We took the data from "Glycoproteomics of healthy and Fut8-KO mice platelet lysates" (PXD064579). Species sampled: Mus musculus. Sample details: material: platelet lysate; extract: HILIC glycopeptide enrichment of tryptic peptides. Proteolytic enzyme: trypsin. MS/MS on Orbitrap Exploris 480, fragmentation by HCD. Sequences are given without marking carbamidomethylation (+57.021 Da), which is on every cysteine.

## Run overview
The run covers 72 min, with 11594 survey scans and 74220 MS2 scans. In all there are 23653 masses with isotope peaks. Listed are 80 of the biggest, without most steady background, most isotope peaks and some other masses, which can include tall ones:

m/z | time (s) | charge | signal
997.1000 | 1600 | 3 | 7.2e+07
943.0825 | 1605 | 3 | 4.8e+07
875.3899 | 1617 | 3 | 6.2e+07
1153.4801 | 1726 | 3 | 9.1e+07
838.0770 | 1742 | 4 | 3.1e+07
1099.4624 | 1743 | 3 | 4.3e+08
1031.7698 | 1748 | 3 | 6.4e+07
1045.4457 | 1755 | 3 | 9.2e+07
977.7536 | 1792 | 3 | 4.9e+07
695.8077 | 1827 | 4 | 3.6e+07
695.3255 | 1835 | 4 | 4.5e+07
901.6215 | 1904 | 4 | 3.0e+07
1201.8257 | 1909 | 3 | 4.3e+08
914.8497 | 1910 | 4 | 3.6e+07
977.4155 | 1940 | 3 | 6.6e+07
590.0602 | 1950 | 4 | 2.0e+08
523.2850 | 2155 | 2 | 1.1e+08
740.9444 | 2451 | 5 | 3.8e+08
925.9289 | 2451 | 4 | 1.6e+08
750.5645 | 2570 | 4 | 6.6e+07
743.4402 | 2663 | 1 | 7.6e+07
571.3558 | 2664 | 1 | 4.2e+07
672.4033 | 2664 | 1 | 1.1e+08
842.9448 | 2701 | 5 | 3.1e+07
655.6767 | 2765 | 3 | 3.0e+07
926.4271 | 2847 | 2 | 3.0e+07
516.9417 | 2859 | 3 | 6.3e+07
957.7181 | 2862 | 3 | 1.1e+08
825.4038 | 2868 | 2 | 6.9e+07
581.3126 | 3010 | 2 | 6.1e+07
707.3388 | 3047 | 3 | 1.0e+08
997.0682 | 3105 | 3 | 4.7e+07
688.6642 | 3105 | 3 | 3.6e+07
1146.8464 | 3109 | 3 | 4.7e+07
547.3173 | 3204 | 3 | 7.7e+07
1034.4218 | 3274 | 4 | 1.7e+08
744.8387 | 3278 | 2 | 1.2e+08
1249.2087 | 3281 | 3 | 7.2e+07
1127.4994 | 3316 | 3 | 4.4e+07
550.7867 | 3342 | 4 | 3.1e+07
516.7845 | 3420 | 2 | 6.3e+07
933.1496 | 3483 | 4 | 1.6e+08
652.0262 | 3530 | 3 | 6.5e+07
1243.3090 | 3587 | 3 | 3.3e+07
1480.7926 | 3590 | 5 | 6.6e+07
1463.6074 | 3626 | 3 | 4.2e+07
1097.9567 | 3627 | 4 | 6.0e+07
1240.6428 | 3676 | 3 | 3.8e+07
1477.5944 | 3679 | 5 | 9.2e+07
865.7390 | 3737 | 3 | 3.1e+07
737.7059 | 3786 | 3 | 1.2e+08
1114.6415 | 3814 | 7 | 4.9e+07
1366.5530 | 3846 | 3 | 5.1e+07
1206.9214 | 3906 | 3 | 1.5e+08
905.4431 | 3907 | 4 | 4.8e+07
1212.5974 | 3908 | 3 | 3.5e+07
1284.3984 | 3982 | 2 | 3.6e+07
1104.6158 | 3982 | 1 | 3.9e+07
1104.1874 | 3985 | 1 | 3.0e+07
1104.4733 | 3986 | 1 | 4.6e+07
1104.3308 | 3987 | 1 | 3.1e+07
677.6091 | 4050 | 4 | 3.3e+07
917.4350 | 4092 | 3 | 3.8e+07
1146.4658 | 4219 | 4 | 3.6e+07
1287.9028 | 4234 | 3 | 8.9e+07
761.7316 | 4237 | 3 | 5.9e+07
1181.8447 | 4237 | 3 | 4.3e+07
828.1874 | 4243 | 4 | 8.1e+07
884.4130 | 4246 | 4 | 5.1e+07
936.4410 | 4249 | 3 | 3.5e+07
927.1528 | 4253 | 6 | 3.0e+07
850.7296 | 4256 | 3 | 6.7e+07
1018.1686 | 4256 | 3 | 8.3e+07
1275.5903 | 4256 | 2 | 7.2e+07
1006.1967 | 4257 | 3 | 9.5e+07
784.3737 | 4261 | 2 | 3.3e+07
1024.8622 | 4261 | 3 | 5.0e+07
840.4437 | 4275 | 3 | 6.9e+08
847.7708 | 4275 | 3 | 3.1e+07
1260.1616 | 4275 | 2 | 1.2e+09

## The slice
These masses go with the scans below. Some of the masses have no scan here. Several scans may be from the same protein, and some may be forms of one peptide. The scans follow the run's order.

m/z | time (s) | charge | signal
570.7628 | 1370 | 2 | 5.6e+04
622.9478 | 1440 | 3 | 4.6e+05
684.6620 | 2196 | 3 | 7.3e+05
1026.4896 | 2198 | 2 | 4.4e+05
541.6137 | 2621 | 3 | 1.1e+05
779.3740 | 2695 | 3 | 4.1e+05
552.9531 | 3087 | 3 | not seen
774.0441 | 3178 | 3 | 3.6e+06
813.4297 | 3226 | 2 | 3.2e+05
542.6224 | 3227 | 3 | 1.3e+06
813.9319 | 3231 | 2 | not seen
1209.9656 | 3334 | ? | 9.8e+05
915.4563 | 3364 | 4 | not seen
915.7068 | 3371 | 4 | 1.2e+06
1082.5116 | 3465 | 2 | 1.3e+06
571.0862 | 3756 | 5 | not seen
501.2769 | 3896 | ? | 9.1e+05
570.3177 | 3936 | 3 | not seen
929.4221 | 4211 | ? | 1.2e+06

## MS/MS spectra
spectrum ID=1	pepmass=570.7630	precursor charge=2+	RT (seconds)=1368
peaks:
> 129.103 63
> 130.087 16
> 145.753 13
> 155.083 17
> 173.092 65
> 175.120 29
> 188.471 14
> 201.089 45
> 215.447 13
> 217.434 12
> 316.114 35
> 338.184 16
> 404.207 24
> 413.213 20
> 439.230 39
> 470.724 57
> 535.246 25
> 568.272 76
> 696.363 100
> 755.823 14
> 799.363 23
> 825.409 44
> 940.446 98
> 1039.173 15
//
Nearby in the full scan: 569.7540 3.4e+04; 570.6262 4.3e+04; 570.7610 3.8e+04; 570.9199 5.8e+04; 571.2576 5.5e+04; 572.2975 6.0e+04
Annotated peaks:
175.12 y1
338.18 y2
439.23 y3
568.27 y4
696.36 y5
825.41 y6
413.21 y6^2
940.45 y7
470.72 y7^2
535.25 y8^2
201.09 b2
316.11 b3
404.21 y6-H2O^2
173.09 a2
Possible peptides:
#1 AEDEKETYR, 99%
Source protein: Trem-like transcript 1 protein (Treml1, Q8K558)

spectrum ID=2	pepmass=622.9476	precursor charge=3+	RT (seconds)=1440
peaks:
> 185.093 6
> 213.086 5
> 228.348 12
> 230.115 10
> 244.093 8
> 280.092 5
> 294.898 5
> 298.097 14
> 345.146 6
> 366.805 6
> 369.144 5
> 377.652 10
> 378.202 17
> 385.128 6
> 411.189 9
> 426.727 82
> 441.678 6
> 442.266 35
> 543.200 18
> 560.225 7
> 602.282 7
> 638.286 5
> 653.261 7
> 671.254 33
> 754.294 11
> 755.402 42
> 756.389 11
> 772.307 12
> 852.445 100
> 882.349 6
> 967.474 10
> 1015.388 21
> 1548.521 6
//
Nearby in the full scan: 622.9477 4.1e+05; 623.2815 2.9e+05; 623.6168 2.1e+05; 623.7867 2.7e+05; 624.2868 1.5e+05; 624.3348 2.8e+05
Annotated peaks:
442.27 y4
755.40 y7
378.20 y7^2
852.45 y8
426.73 y8^2
967.47 y9
298.10 b2
385.13 b3
543.20 b5
671.25 b6
772.31 b7
1015.39 b9
754.29 b7-H2O
377.65 b7-H2O^2
882.35 b8-H2O
441.68 b8-H2O^2
185.09 internal PS
213.09 internal DP
230.12 internal QT
244.09 internal QD
411.19 internal PPSE
Possible peptides:
#1 CHSSAQTQDPPSEPPTK, 99%
Source protein: Transmembrane protein C1orf162 homolog (Q3U7U4)

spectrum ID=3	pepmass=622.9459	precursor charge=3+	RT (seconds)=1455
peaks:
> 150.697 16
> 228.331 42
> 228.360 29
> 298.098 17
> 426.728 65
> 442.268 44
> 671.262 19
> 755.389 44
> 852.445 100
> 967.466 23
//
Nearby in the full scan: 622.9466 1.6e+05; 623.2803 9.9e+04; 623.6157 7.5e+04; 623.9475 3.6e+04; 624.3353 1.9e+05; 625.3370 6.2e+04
Same precursor as scan 2 and at about the same time. The peaks in common include that scan's b2, b6, y4, y7, y8, y8^2 and y9.
Annotated peaks:
442.27 y4
755.39 y7
852.45 y8
426.73 y8^2
967.47 y9
298.10 b2
671.26 b6
Possible peptides:
#1 CHSSAQTQDPPSEPPTK, 90%
Source protein: Transmembrane protein C1orf162 homolog (Q3U7U4)

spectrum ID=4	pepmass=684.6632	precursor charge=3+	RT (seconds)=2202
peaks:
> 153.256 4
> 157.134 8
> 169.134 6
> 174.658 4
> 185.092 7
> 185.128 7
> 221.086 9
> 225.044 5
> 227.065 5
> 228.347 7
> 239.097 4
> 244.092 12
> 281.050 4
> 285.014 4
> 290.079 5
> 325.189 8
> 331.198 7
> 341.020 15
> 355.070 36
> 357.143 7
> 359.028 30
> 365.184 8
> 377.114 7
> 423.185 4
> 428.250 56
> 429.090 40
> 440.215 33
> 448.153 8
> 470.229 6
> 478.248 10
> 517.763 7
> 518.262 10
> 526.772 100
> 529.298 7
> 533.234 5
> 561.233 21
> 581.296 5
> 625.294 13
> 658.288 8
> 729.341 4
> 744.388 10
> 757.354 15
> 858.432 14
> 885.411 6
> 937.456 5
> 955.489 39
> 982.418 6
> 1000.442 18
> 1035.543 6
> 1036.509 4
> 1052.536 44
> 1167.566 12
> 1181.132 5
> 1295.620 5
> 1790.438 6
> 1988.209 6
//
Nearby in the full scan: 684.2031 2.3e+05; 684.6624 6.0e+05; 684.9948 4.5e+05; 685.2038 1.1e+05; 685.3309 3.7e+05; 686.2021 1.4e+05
Annotated peaks:
331.20 y3
428.25 y4
529.30 y5
744.39 y7
858.43 y8
955.49 y9
478.25 y9^2
1052.54 y10
526.77 y10^2
1167.57 y11
1295.62 y12
185.13 b2
561.23 b5
658.29 b6
757.35 b7
885.41 b8
1000.44 b9
517.76 y10-H2O^2
518.26 y10-NH3^2
157.13 a2
185.09 internal PS
244.09 internal QD
290.08 internal CE
325.19 internal PVQ
377.11 internal SCE
440.22 internal PVQD
625.29 internal PPNSQT
Possible peptides:
#1 IASCEPVQDPPNSQTPPSK, 99%
Source protein: Trem-like transcript 1 protein (Treml1, Q8K558)

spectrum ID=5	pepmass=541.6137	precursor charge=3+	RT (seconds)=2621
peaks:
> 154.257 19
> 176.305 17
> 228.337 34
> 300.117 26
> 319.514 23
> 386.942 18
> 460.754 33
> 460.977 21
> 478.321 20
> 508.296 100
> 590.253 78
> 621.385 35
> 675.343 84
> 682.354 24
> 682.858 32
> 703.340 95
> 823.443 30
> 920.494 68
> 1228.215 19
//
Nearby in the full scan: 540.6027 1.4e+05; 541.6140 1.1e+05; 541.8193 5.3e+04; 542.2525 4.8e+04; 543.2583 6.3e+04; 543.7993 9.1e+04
Annotated peaks:
508.30 y4
621.39 y5
823.44 y7
920.49 y8
460.75 y8^2
590.25 b6
703.34 b7
675.34 a7
300.12 internal PSD
Possible peptides:
#1 RSSDSGLPSDIPHVR, 90%
Source protein: Trem-like transcript 1 protein (Treml1, Q8K558)

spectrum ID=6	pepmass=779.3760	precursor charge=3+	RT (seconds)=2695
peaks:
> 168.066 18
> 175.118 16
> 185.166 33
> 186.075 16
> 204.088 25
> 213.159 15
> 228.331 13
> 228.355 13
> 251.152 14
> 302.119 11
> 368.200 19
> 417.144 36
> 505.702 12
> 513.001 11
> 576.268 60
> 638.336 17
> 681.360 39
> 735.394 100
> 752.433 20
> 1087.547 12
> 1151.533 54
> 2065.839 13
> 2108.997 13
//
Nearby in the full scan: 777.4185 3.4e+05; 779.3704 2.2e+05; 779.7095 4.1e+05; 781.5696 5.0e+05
Annotated peaks:
175.12 y1
638.34 y6
735.39 y7
368.20 y7^2
1151.53 y11
576.27 y11^2
213.16 b2
185.17 a2
302.12 internal PGM[Oxidation]
417.14 internal PGM[Oxidation]D
Possible peptides:
#1 LVVCGPSQSTGVPGM[Oxidation]DPPSAAHR, 60%
#2 something else, 40%
Source protein: Trem-like transcript 1 protein (Treml1, Q8K558), if the peptide is right

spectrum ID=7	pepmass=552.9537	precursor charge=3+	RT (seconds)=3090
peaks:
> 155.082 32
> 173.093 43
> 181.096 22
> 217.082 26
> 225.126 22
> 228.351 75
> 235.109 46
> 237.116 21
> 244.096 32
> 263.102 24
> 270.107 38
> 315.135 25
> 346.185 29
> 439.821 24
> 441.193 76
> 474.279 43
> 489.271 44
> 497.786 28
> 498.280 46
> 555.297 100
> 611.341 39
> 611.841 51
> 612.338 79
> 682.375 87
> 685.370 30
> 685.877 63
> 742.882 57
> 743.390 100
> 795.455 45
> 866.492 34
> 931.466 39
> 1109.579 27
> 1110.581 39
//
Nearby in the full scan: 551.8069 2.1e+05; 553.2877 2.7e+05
Annotated peaks:
346.19 y3
474.28 y4
611.34 y5
682.38 y6
795.46 y7
866.49 y8
497.79 y9^2
1109.58 y10
555.30 y10^2
611.84 y11^2
685.37 y12^2
742.88 y13^2
173.09 b2
489.27 y9-NH3^2
155.08 b2-H2O
270.11 b3-H2O
217.08 internal TD
235.11 internal DF-CO
263.10 internal DF
743.39 y13^2 iso1
Possible peptides:
#1 ATDFIDQALAHKNGR, 99%
Source protein: Dual specificity protein phosphatase 3 (Dusp3, Q9D7X3)

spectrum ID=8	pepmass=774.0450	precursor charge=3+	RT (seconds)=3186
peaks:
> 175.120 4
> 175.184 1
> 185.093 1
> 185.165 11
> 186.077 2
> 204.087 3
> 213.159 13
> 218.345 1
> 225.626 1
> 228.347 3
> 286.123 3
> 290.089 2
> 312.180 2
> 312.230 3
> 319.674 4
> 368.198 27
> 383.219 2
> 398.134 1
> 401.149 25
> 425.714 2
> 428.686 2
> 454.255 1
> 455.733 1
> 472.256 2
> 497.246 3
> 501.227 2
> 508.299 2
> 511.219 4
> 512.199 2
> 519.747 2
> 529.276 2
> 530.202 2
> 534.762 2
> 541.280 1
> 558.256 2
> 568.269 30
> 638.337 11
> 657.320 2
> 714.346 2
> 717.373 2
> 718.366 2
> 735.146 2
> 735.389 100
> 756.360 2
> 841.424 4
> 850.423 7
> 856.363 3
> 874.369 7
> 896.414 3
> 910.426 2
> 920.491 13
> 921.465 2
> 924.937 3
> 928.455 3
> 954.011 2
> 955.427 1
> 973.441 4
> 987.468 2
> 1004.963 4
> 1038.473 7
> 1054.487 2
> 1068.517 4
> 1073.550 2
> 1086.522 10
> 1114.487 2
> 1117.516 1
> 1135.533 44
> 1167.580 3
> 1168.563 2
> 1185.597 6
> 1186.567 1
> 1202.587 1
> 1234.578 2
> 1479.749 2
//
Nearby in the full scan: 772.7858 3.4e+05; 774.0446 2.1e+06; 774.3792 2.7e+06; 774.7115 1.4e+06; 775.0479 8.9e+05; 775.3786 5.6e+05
Annotated peaks:
175.12 y1
312.18 y2
383.22 y3
454.26 y4
541.28 y5
638.34 y6
319.67 y6^2
735.39 y7
368.20 y7^2
850.42 y8
425.71 y8^2
1038.47 y10
519.75 y10^2
1135.53 y11
568.27 y11^2
1234.58 y12
896.41 y18^2
924.94 y19^2
1004.96 y20^2
1054.49 y21^2
213.16 b2
312.23 b3
472.26 b4
529.28 b5
841.42 b8
928.46 b9
1086.52 b11
1185.60 b12
717.37 y7-H2O
718.37 y7-NH3
1117.52 y11-H2O
1068.52 b11-H2O
1167.58 b12-H2O
1168.56 b12-NH3
185.17 a2
185.09 internal PS
286.12 internal PGM
401.15 internal PGMD
558.26 internal PSQSTG
Possible peptides:
#1 LVVCGPSQSTGVPGMDPPSAAHR, 99%
Source protein: Trem-like transcript 1 protein (Treml1, Q8K558)

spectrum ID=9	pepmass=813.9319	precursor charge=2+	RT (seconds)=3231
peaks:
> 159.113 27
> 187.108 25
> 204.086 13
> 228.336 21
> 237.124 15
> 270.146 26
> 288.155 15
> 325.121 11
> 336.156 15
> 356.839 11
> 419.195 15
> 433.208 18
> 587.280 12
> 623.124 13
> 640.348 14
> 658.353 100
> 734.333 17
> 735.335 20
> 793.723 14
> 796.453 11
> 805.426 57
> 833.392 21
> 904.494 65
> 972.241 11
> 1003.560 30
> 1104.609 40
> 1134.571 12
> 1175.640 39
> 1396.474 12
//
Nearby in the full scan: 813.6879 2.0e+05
Annotated peaks:
658.35 y7
805.43 y8
904.49 y9
1003.56 y10
1104.61 y11
1175.64 y12
187.11 b2
288.16 b3
640.35 y7-H2O
270.15 b3-H2O
433.21 b4-H2O
159.11 a2
336.16 internal TYA
Possible peptides:
#1 SVTYATVVFPGGDKGK isolated at M+1, 99%
Source protein: Trem-like transcript 1 protein (Treml1, Q8K558)

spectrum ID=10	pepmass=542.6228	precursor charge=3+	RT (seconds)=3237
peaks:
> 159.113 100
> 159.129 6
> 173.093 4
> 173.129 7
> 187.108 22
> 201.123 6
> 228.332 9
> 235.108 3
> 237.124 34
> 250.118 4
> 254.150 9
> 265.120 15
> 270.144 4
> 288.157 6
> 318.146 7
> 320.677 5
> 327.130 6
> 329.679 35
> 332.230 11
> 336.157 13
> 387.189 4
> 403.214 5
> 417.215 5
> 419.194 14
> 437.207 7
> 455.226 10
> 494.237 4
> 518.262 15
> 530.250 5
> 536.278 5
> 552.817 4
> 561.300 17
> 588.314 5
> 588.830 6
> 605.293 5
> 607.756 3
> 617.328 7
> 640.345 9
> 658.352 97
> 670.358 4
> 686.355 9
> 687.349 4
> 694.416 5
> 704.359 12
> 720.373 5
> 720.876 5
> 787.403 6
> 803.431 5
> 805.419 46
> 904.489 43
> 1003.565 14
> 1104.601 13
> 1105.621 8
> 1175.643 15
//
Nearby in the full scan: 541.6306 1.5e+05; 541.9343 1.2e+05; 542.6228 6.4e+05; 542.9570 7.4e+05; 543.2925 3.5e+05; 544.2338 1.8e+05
Annotated peaks:
332.23 y3
561.30 y6
658.35 y7
329.68 y7^2
805.42 y8
403.21 y8^2
904.49 y9
1003.57 y10
1104.60 y11
1175.64 y12
720.37 y14^2
187.11 b2
288.16 b3
640.35 y7-H2O
320.68 y7-H2O^2
787.40 y8-H2O
270.14 b3-H2O
605.29 b6-H2O
704.36 b7-H2O
803.43 b8-H2O
159.11 a2
173.09 internal AT
173.13 internal VT-CO
201.12 internal VT
235.11 internal YA
237.12 internal TY-CO
265.12 internal TY
318.15 internal TYA-H2O
327.13 internal PGGD
336.16 internal TYA
437.21 internal TYAT
455.23 internal PGGDK
720.88 y14^2 iso1
Possible peptides:
#1 SVTYATVVFPGGDKGK, 99%
Source protein: Trem-like transcript 1 protein (Treml1, Q8K558)

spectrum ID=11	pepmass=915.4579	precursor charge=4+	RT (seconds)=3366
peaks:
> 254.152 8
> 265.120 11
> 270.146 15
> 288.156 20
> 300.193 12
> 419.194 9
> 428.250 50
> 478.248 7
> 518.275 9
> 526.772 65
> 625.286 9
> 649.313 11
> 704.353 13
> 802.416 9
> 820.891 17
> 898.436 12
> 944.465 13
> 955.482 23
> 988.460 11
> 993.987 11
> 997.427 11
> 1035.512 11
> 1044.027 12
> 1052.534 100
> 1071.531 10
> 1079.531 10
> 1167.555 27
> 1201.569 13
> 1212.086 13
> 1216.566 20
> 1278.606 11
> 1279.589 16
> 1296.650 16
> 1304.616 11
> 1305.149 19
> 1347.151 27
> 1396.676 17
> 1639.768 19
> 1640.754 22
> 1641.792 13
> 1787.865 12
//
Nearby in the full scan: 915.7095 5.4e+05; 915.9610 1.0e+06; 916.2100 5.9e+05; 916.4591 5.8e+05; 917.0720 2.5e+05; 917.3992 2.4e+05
Compared with scan 4, the neutral mass is about 1606.83 Da heavier. Recurring here: scan 4's y4, y9, y9^2, y10, y10^2 and y11.
Annotated peaks:
428.25 y4
955.48 y9
478.25 y9^2
1052.53 y10
526.77 y10^2
1167.56 y11
288.16 b3
1035.51 y10-NH3
1278.61 y12-NH3
270.15 b3-H2O
704.35 b7-H2O
265.12 internal TY
300.19 internal TVV
Possible peptides:
#1 SVTYATVVFPGGDKGKIASCEPVQDPPNSQTPPSK, 60%
#2 something else, 40%
Source protein: Trem-like transcript 1 protein (Treml1, Q8K558), if the peptide is right

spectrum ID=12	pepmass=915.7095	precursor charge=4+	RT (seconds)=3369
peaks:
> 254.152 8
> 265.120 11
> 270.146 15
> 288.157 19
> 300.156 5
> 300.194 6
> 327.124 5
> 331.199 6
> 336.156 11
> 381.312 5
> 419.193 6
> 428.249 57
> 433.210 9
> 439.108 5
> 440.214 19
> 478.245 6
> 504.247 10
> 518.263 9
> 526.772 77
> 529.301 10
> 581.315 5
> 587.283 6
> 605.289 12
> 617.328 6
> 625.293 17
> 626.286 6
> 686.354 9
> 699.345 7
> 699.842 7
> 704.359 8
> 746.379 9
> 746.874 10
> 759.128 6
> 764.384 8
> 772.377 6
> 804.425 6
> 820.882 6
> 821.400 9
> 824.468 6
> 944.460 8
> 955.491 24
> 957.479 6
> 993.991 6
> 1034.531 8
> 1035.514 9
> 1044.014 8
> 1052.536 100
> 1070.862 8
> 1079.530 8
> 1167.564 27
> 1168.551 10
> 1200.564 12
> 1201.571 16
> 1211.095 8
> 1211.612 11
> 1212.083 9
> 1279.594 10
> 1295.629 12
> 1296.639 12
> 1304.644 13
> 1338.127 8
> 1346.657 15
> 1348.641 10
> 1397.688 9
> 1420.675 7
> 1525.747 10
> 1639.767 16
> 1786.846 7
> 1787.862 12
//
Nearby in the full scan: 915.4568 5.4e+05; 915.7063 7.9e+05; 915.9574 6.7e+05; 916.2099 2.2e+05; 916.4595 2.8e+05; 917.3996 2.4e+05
Annotated peaks:
331.20 y3
428.25 y4
529.30 y5
955.49 y9
478.25 y9^2
1052.54 y10
526.77 y10^2
1167.56 y11
1295.63 y12
746.38 y14^2
288.16 b3
804.43 b16^2
1034.53 y10-H2O
1035.51 y10-NH3
518.26 y10-NH3^2
270.15 b3-H2O
433.21 b4-H2O
504.25 b5-H2O
605.29 b6-H2O
704.36 b7-H2O
265.12 internal TY
300.19 internal TVV
336.16 internal TYA
440.21 internal PVQD
625.29 internal PPNSQT
746.87 y14^2 iso1
1296.64 y12 iso1
Possible peptides:
#1 SVTYATVVFPGGDKGKIASCEPVQDPPNSQTPPSK isolated at M+1, 90%
Source protein: Trem-like transcript 1 protein (Treml1, Q8K558)

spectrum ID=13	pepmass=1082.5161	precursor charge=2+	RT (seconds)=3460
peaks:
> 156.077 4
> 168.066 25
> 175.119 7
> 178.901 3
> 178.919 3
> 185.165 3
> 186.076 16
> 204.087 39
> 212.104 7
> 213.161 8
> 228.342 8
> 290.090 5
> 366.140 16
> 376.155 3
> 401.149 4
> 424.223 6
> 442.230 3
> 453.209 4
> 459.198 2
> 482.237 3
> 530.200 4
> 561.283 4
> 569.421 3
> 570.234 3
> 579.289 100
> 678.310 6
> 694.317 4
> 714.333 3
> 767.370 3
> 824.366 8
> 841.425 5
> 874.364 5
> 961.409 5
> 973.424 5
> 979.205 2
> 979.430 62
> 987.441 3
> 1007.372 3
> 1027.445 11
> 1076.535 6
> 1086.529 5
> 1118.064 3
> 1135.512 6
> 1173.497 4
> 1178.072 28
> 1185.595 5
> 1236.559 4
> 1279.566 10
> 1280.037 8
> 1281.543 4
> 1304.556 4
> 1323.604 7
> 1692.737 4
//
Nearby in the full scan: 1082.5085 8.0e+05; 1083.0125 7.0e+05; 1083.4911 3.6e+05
Against scan 8, this peptide measures about 156.10 Da lighter. Recurring here: that scan's b2, b8, b11 and b12. Moved by the same mass: scan 8's y6 to 482.24 (y5 here), y7 to 579.29 (y6 here), y8 to 694.32 (y7 here), y11 to 979.43 (y10 here).
Annotated peaks:
156.08 y1
482.24 y5
579.29 y6
694.32 y7
979.43 y10
1135.51 y12
1236.56 y13
1323.60 y14
213.16 b2
841.43 b8
1086.53 b11
1185.60 b12
561.28 y6-H2O
185.17 a2
401.15 internal PGMD
424.22 internal PPSAA
Possible peptides:
#1 LVVCGPSQSTGVPGMDPPSAAH, 99%
Source protein: Trem-like transcript 1 protein (Treml1, Q8K558)

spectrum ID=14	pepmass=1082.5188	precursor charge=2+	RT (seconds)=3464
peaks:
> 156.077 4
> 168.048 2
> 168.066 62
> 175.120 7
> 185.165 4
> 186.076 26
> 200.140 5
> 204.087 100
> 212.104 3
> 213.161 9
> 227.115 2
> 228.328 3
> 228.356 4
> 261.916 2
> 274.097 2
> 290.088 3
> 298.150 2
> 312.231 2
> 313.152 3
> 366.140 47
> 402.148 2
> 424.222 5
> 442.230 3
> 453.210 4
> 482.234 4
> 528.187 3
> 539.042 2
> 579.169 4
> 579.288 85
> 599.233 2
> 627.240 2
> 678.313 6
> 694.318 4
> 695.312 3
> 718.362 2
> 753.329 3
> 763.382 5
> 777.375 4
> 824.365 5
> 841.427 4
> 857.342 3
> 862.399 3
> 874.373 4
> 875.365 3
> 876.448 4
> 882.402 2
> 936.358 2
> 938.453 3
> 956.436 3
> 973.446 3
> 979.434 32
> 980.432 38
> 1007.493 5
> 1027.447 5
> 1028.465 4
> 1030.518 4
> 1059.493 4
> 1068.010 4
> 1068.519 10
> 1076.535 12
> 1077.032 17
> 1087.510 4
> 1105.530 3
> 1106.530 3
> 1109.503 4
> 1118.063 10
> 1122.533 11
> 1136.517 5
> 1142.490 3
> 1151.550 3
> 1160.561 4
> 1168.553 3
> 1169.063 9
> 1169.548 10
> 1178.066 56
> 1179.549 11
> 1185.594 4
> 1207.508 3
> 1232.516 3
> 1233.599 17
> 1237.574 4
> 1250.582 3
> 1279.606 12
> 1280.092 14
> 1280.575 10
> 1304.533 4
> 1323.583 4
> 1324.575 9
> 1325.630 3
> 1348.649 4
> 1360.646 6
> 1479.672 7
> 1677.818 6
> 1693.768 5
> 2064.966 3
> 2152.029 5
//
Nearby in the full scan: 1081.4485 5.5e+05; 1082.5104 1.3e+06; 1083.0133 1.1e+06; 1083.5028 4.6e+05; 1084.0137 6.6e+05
The same precursor as scan 13 and at about the same time. The peaks in common include that scan's b2, b8, b12, y1, y5, y6, y7 and y10.
Annotated peaks:
156.08 y1
227.12 y2
298.15 y3
482.23 y5
579.29 y6
694.32 y7
979.43 y10
213.16 b2
312.23 b3
841.43 b8
1185.59 b12
1068.52 b11-H2O
185.17 a2
980.43 y10 iso1
Possible peptides:
#1 LVVCGPSQSTGVPGMDPPSAAH, 90%
Source protein: Trem-like transcript 1 protein (Treml1, Q8K558)

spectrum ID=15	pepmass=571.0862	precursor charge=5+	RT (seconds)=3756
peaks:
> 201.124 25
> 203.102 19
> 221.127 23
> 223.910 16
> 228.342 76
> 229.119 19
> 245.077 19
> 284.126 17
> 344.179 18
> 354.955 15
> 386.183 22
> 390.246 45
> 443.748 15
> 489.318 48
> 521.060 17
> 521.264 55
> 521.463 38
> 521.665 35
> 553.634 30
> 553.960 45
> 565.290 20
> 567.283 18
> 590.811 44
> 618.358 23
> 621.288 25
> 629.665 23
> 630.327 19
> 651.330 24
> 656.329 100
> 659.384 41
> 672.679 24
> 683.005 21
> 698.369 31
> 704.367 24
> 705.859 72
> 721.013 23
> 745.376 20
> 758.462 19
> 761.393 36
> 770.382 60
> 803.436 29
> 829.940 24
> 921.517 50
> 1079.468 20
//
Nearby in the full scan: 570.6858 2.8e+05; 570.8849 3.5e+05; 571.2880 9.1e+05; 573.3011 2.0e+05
Annotated peaks:
390.25 y3
489.32 y4
618.36 y5
803.44 y7
829.94 y14^2
553.63 y14^3
629.67 y16^3
672.68 y17^3
521.06 y22^5
386.18 b3
721.01 b18^3
221.13 a2
567.28 p-NH3^5
521.26 y22^5 iso1
521.46 y22^5 iso2
521.67 y22^5 iso3
Possible peptides:
#1 TFHFDSVEDIHSRFQSLNAEVSKR isolated at M+2, 90%
Source protein: Leukocyte elastase inhibitor A (Serpinb1a, Q9D154)

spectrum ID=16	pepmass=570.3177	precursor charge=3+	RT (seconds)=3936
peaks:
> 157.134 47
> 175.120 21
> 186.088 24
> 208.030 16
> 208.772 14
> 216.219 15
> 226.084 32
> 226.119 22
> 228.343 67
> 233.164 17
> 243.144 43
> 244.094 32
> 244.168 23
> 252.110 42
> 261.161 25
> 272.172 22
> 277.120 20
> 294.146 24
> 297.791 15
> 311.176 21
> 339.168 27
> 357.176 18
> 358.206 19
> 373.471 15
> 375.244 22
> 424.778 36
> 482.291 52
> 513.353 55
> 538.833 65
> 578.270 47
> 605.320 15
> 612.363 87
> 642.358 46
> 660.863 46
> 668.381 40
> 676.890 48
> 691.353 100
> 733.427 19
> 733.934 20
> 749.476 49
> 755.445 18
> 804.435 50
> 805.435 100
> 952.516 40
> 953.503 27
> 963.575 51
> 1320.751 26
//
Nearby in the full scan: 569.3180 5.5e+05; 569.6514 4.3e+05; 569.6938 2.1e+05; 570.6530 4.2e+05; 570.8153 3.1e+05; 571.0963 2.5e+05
Annotated peaks:
175.12 y1
272.17 y2
513.35 y4
749.48 y6
375.24 y6^2
424.78 y7^2
963.58 y8
482.29 y8^2
538.83 y9^2
612.36 y10^2
676.89 y11^2
733.43 y12^2
244.09 b2
357.18 b3
668.38 y11-NH3^2
226.08 b2-H2O
339.17 b3-H2O
233.16 internal FI-CO
261.16 internal FI
277.12 internal EF
733.93 y12^2 iso1
Possible peptides:
#1 ENLEFIDVHVKLPR, 99%
Source protein: Leukocyte elastase inhibitor A (Serpinb1a, Q9D154)
Probably mixed in: HNPTGAILFLGQVNKP (3+, m/z 569.32): y2 244.17, b2 252.11, b6 578.27, y6 642.36, b7 691.35, y7 755.45, b8 804.44

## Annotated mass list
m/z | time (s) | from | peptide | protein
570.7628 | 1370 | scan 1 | AEDEKETYR | Treml1
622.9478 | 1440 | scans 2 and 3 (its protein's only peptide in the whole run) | CHSSAQTQDPPSEPPTK | Transmembrane protein C1orf162 homolog (Q3U7U4) (rests on one peptide)
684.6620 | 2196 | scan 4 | IASCEPVQDPPNSQTPPSK | Treml1
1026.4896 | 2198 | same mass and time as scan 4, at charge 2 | IASCEPVQDPPNSQTPPSK | Treml1
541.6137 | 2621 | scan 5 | RSSDSGLPSDIPHVR | Treml1
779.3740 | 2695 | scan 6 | LVVCGPSQSTGVPGM[Oxidation]DPPSAAHR (uncertain) | Treml1, if the peptide is right
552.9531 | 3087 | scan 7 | ATDFIDQALAHKNGR | Dusp3
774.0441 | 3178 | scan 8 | LVVCGPSQSTGVPGMDPPSAAHR | Treml1
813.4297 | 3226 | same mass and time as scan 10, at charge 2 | SVTYATVVFPGGDKGK | Treml1
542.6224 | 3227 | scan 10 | SVTYATVVFPGGDKGK | Treml1
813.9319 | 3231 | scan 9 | SVTYATVVFPGGDKGK isolated at M+1 | Treml1
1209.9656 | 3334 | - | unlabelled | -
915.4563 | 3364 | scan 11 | SVTYATVVFPGGDKGKIASCEPVQDPPNSQTPPSK (uncertain) | Treml1, if the peptide is right
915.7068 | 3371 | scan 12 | SVTYATVVFPGGDKGKIASCEPVQDPPNSQTPPSK isolated at M+1 | Treml1
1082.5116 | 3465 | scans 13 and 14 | LVVCGPSQSTGVPGMDPPSAAH | Treml1
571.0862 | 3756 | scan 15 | TFHFDSVEDIHSRFQSLNAEVSKR isolated at M+2 | Serpinb1a
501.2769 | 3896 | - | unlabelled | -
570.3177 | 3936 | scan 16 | ENLEFIDVHVKLPR | Serpinb1a
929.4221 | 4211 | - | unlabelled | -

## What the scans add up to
- Scans 1, 4, 5, 8, 9, 10, 12, 13 and 14: 7 peptides of Trem-like transcript 1 protein (Treml1, Q8K558). These scans cover residues 136-144, 205-241 and 283-317 of its 317 residues. Scans 6 and 11 may belong here too.
- Scans 15 and 16: 2 peptides of Leukocyte elastase inhibitor A (Serpinb1a, Q9D154). These scans cover residues 57-80 and 262-275 of its 379 residues.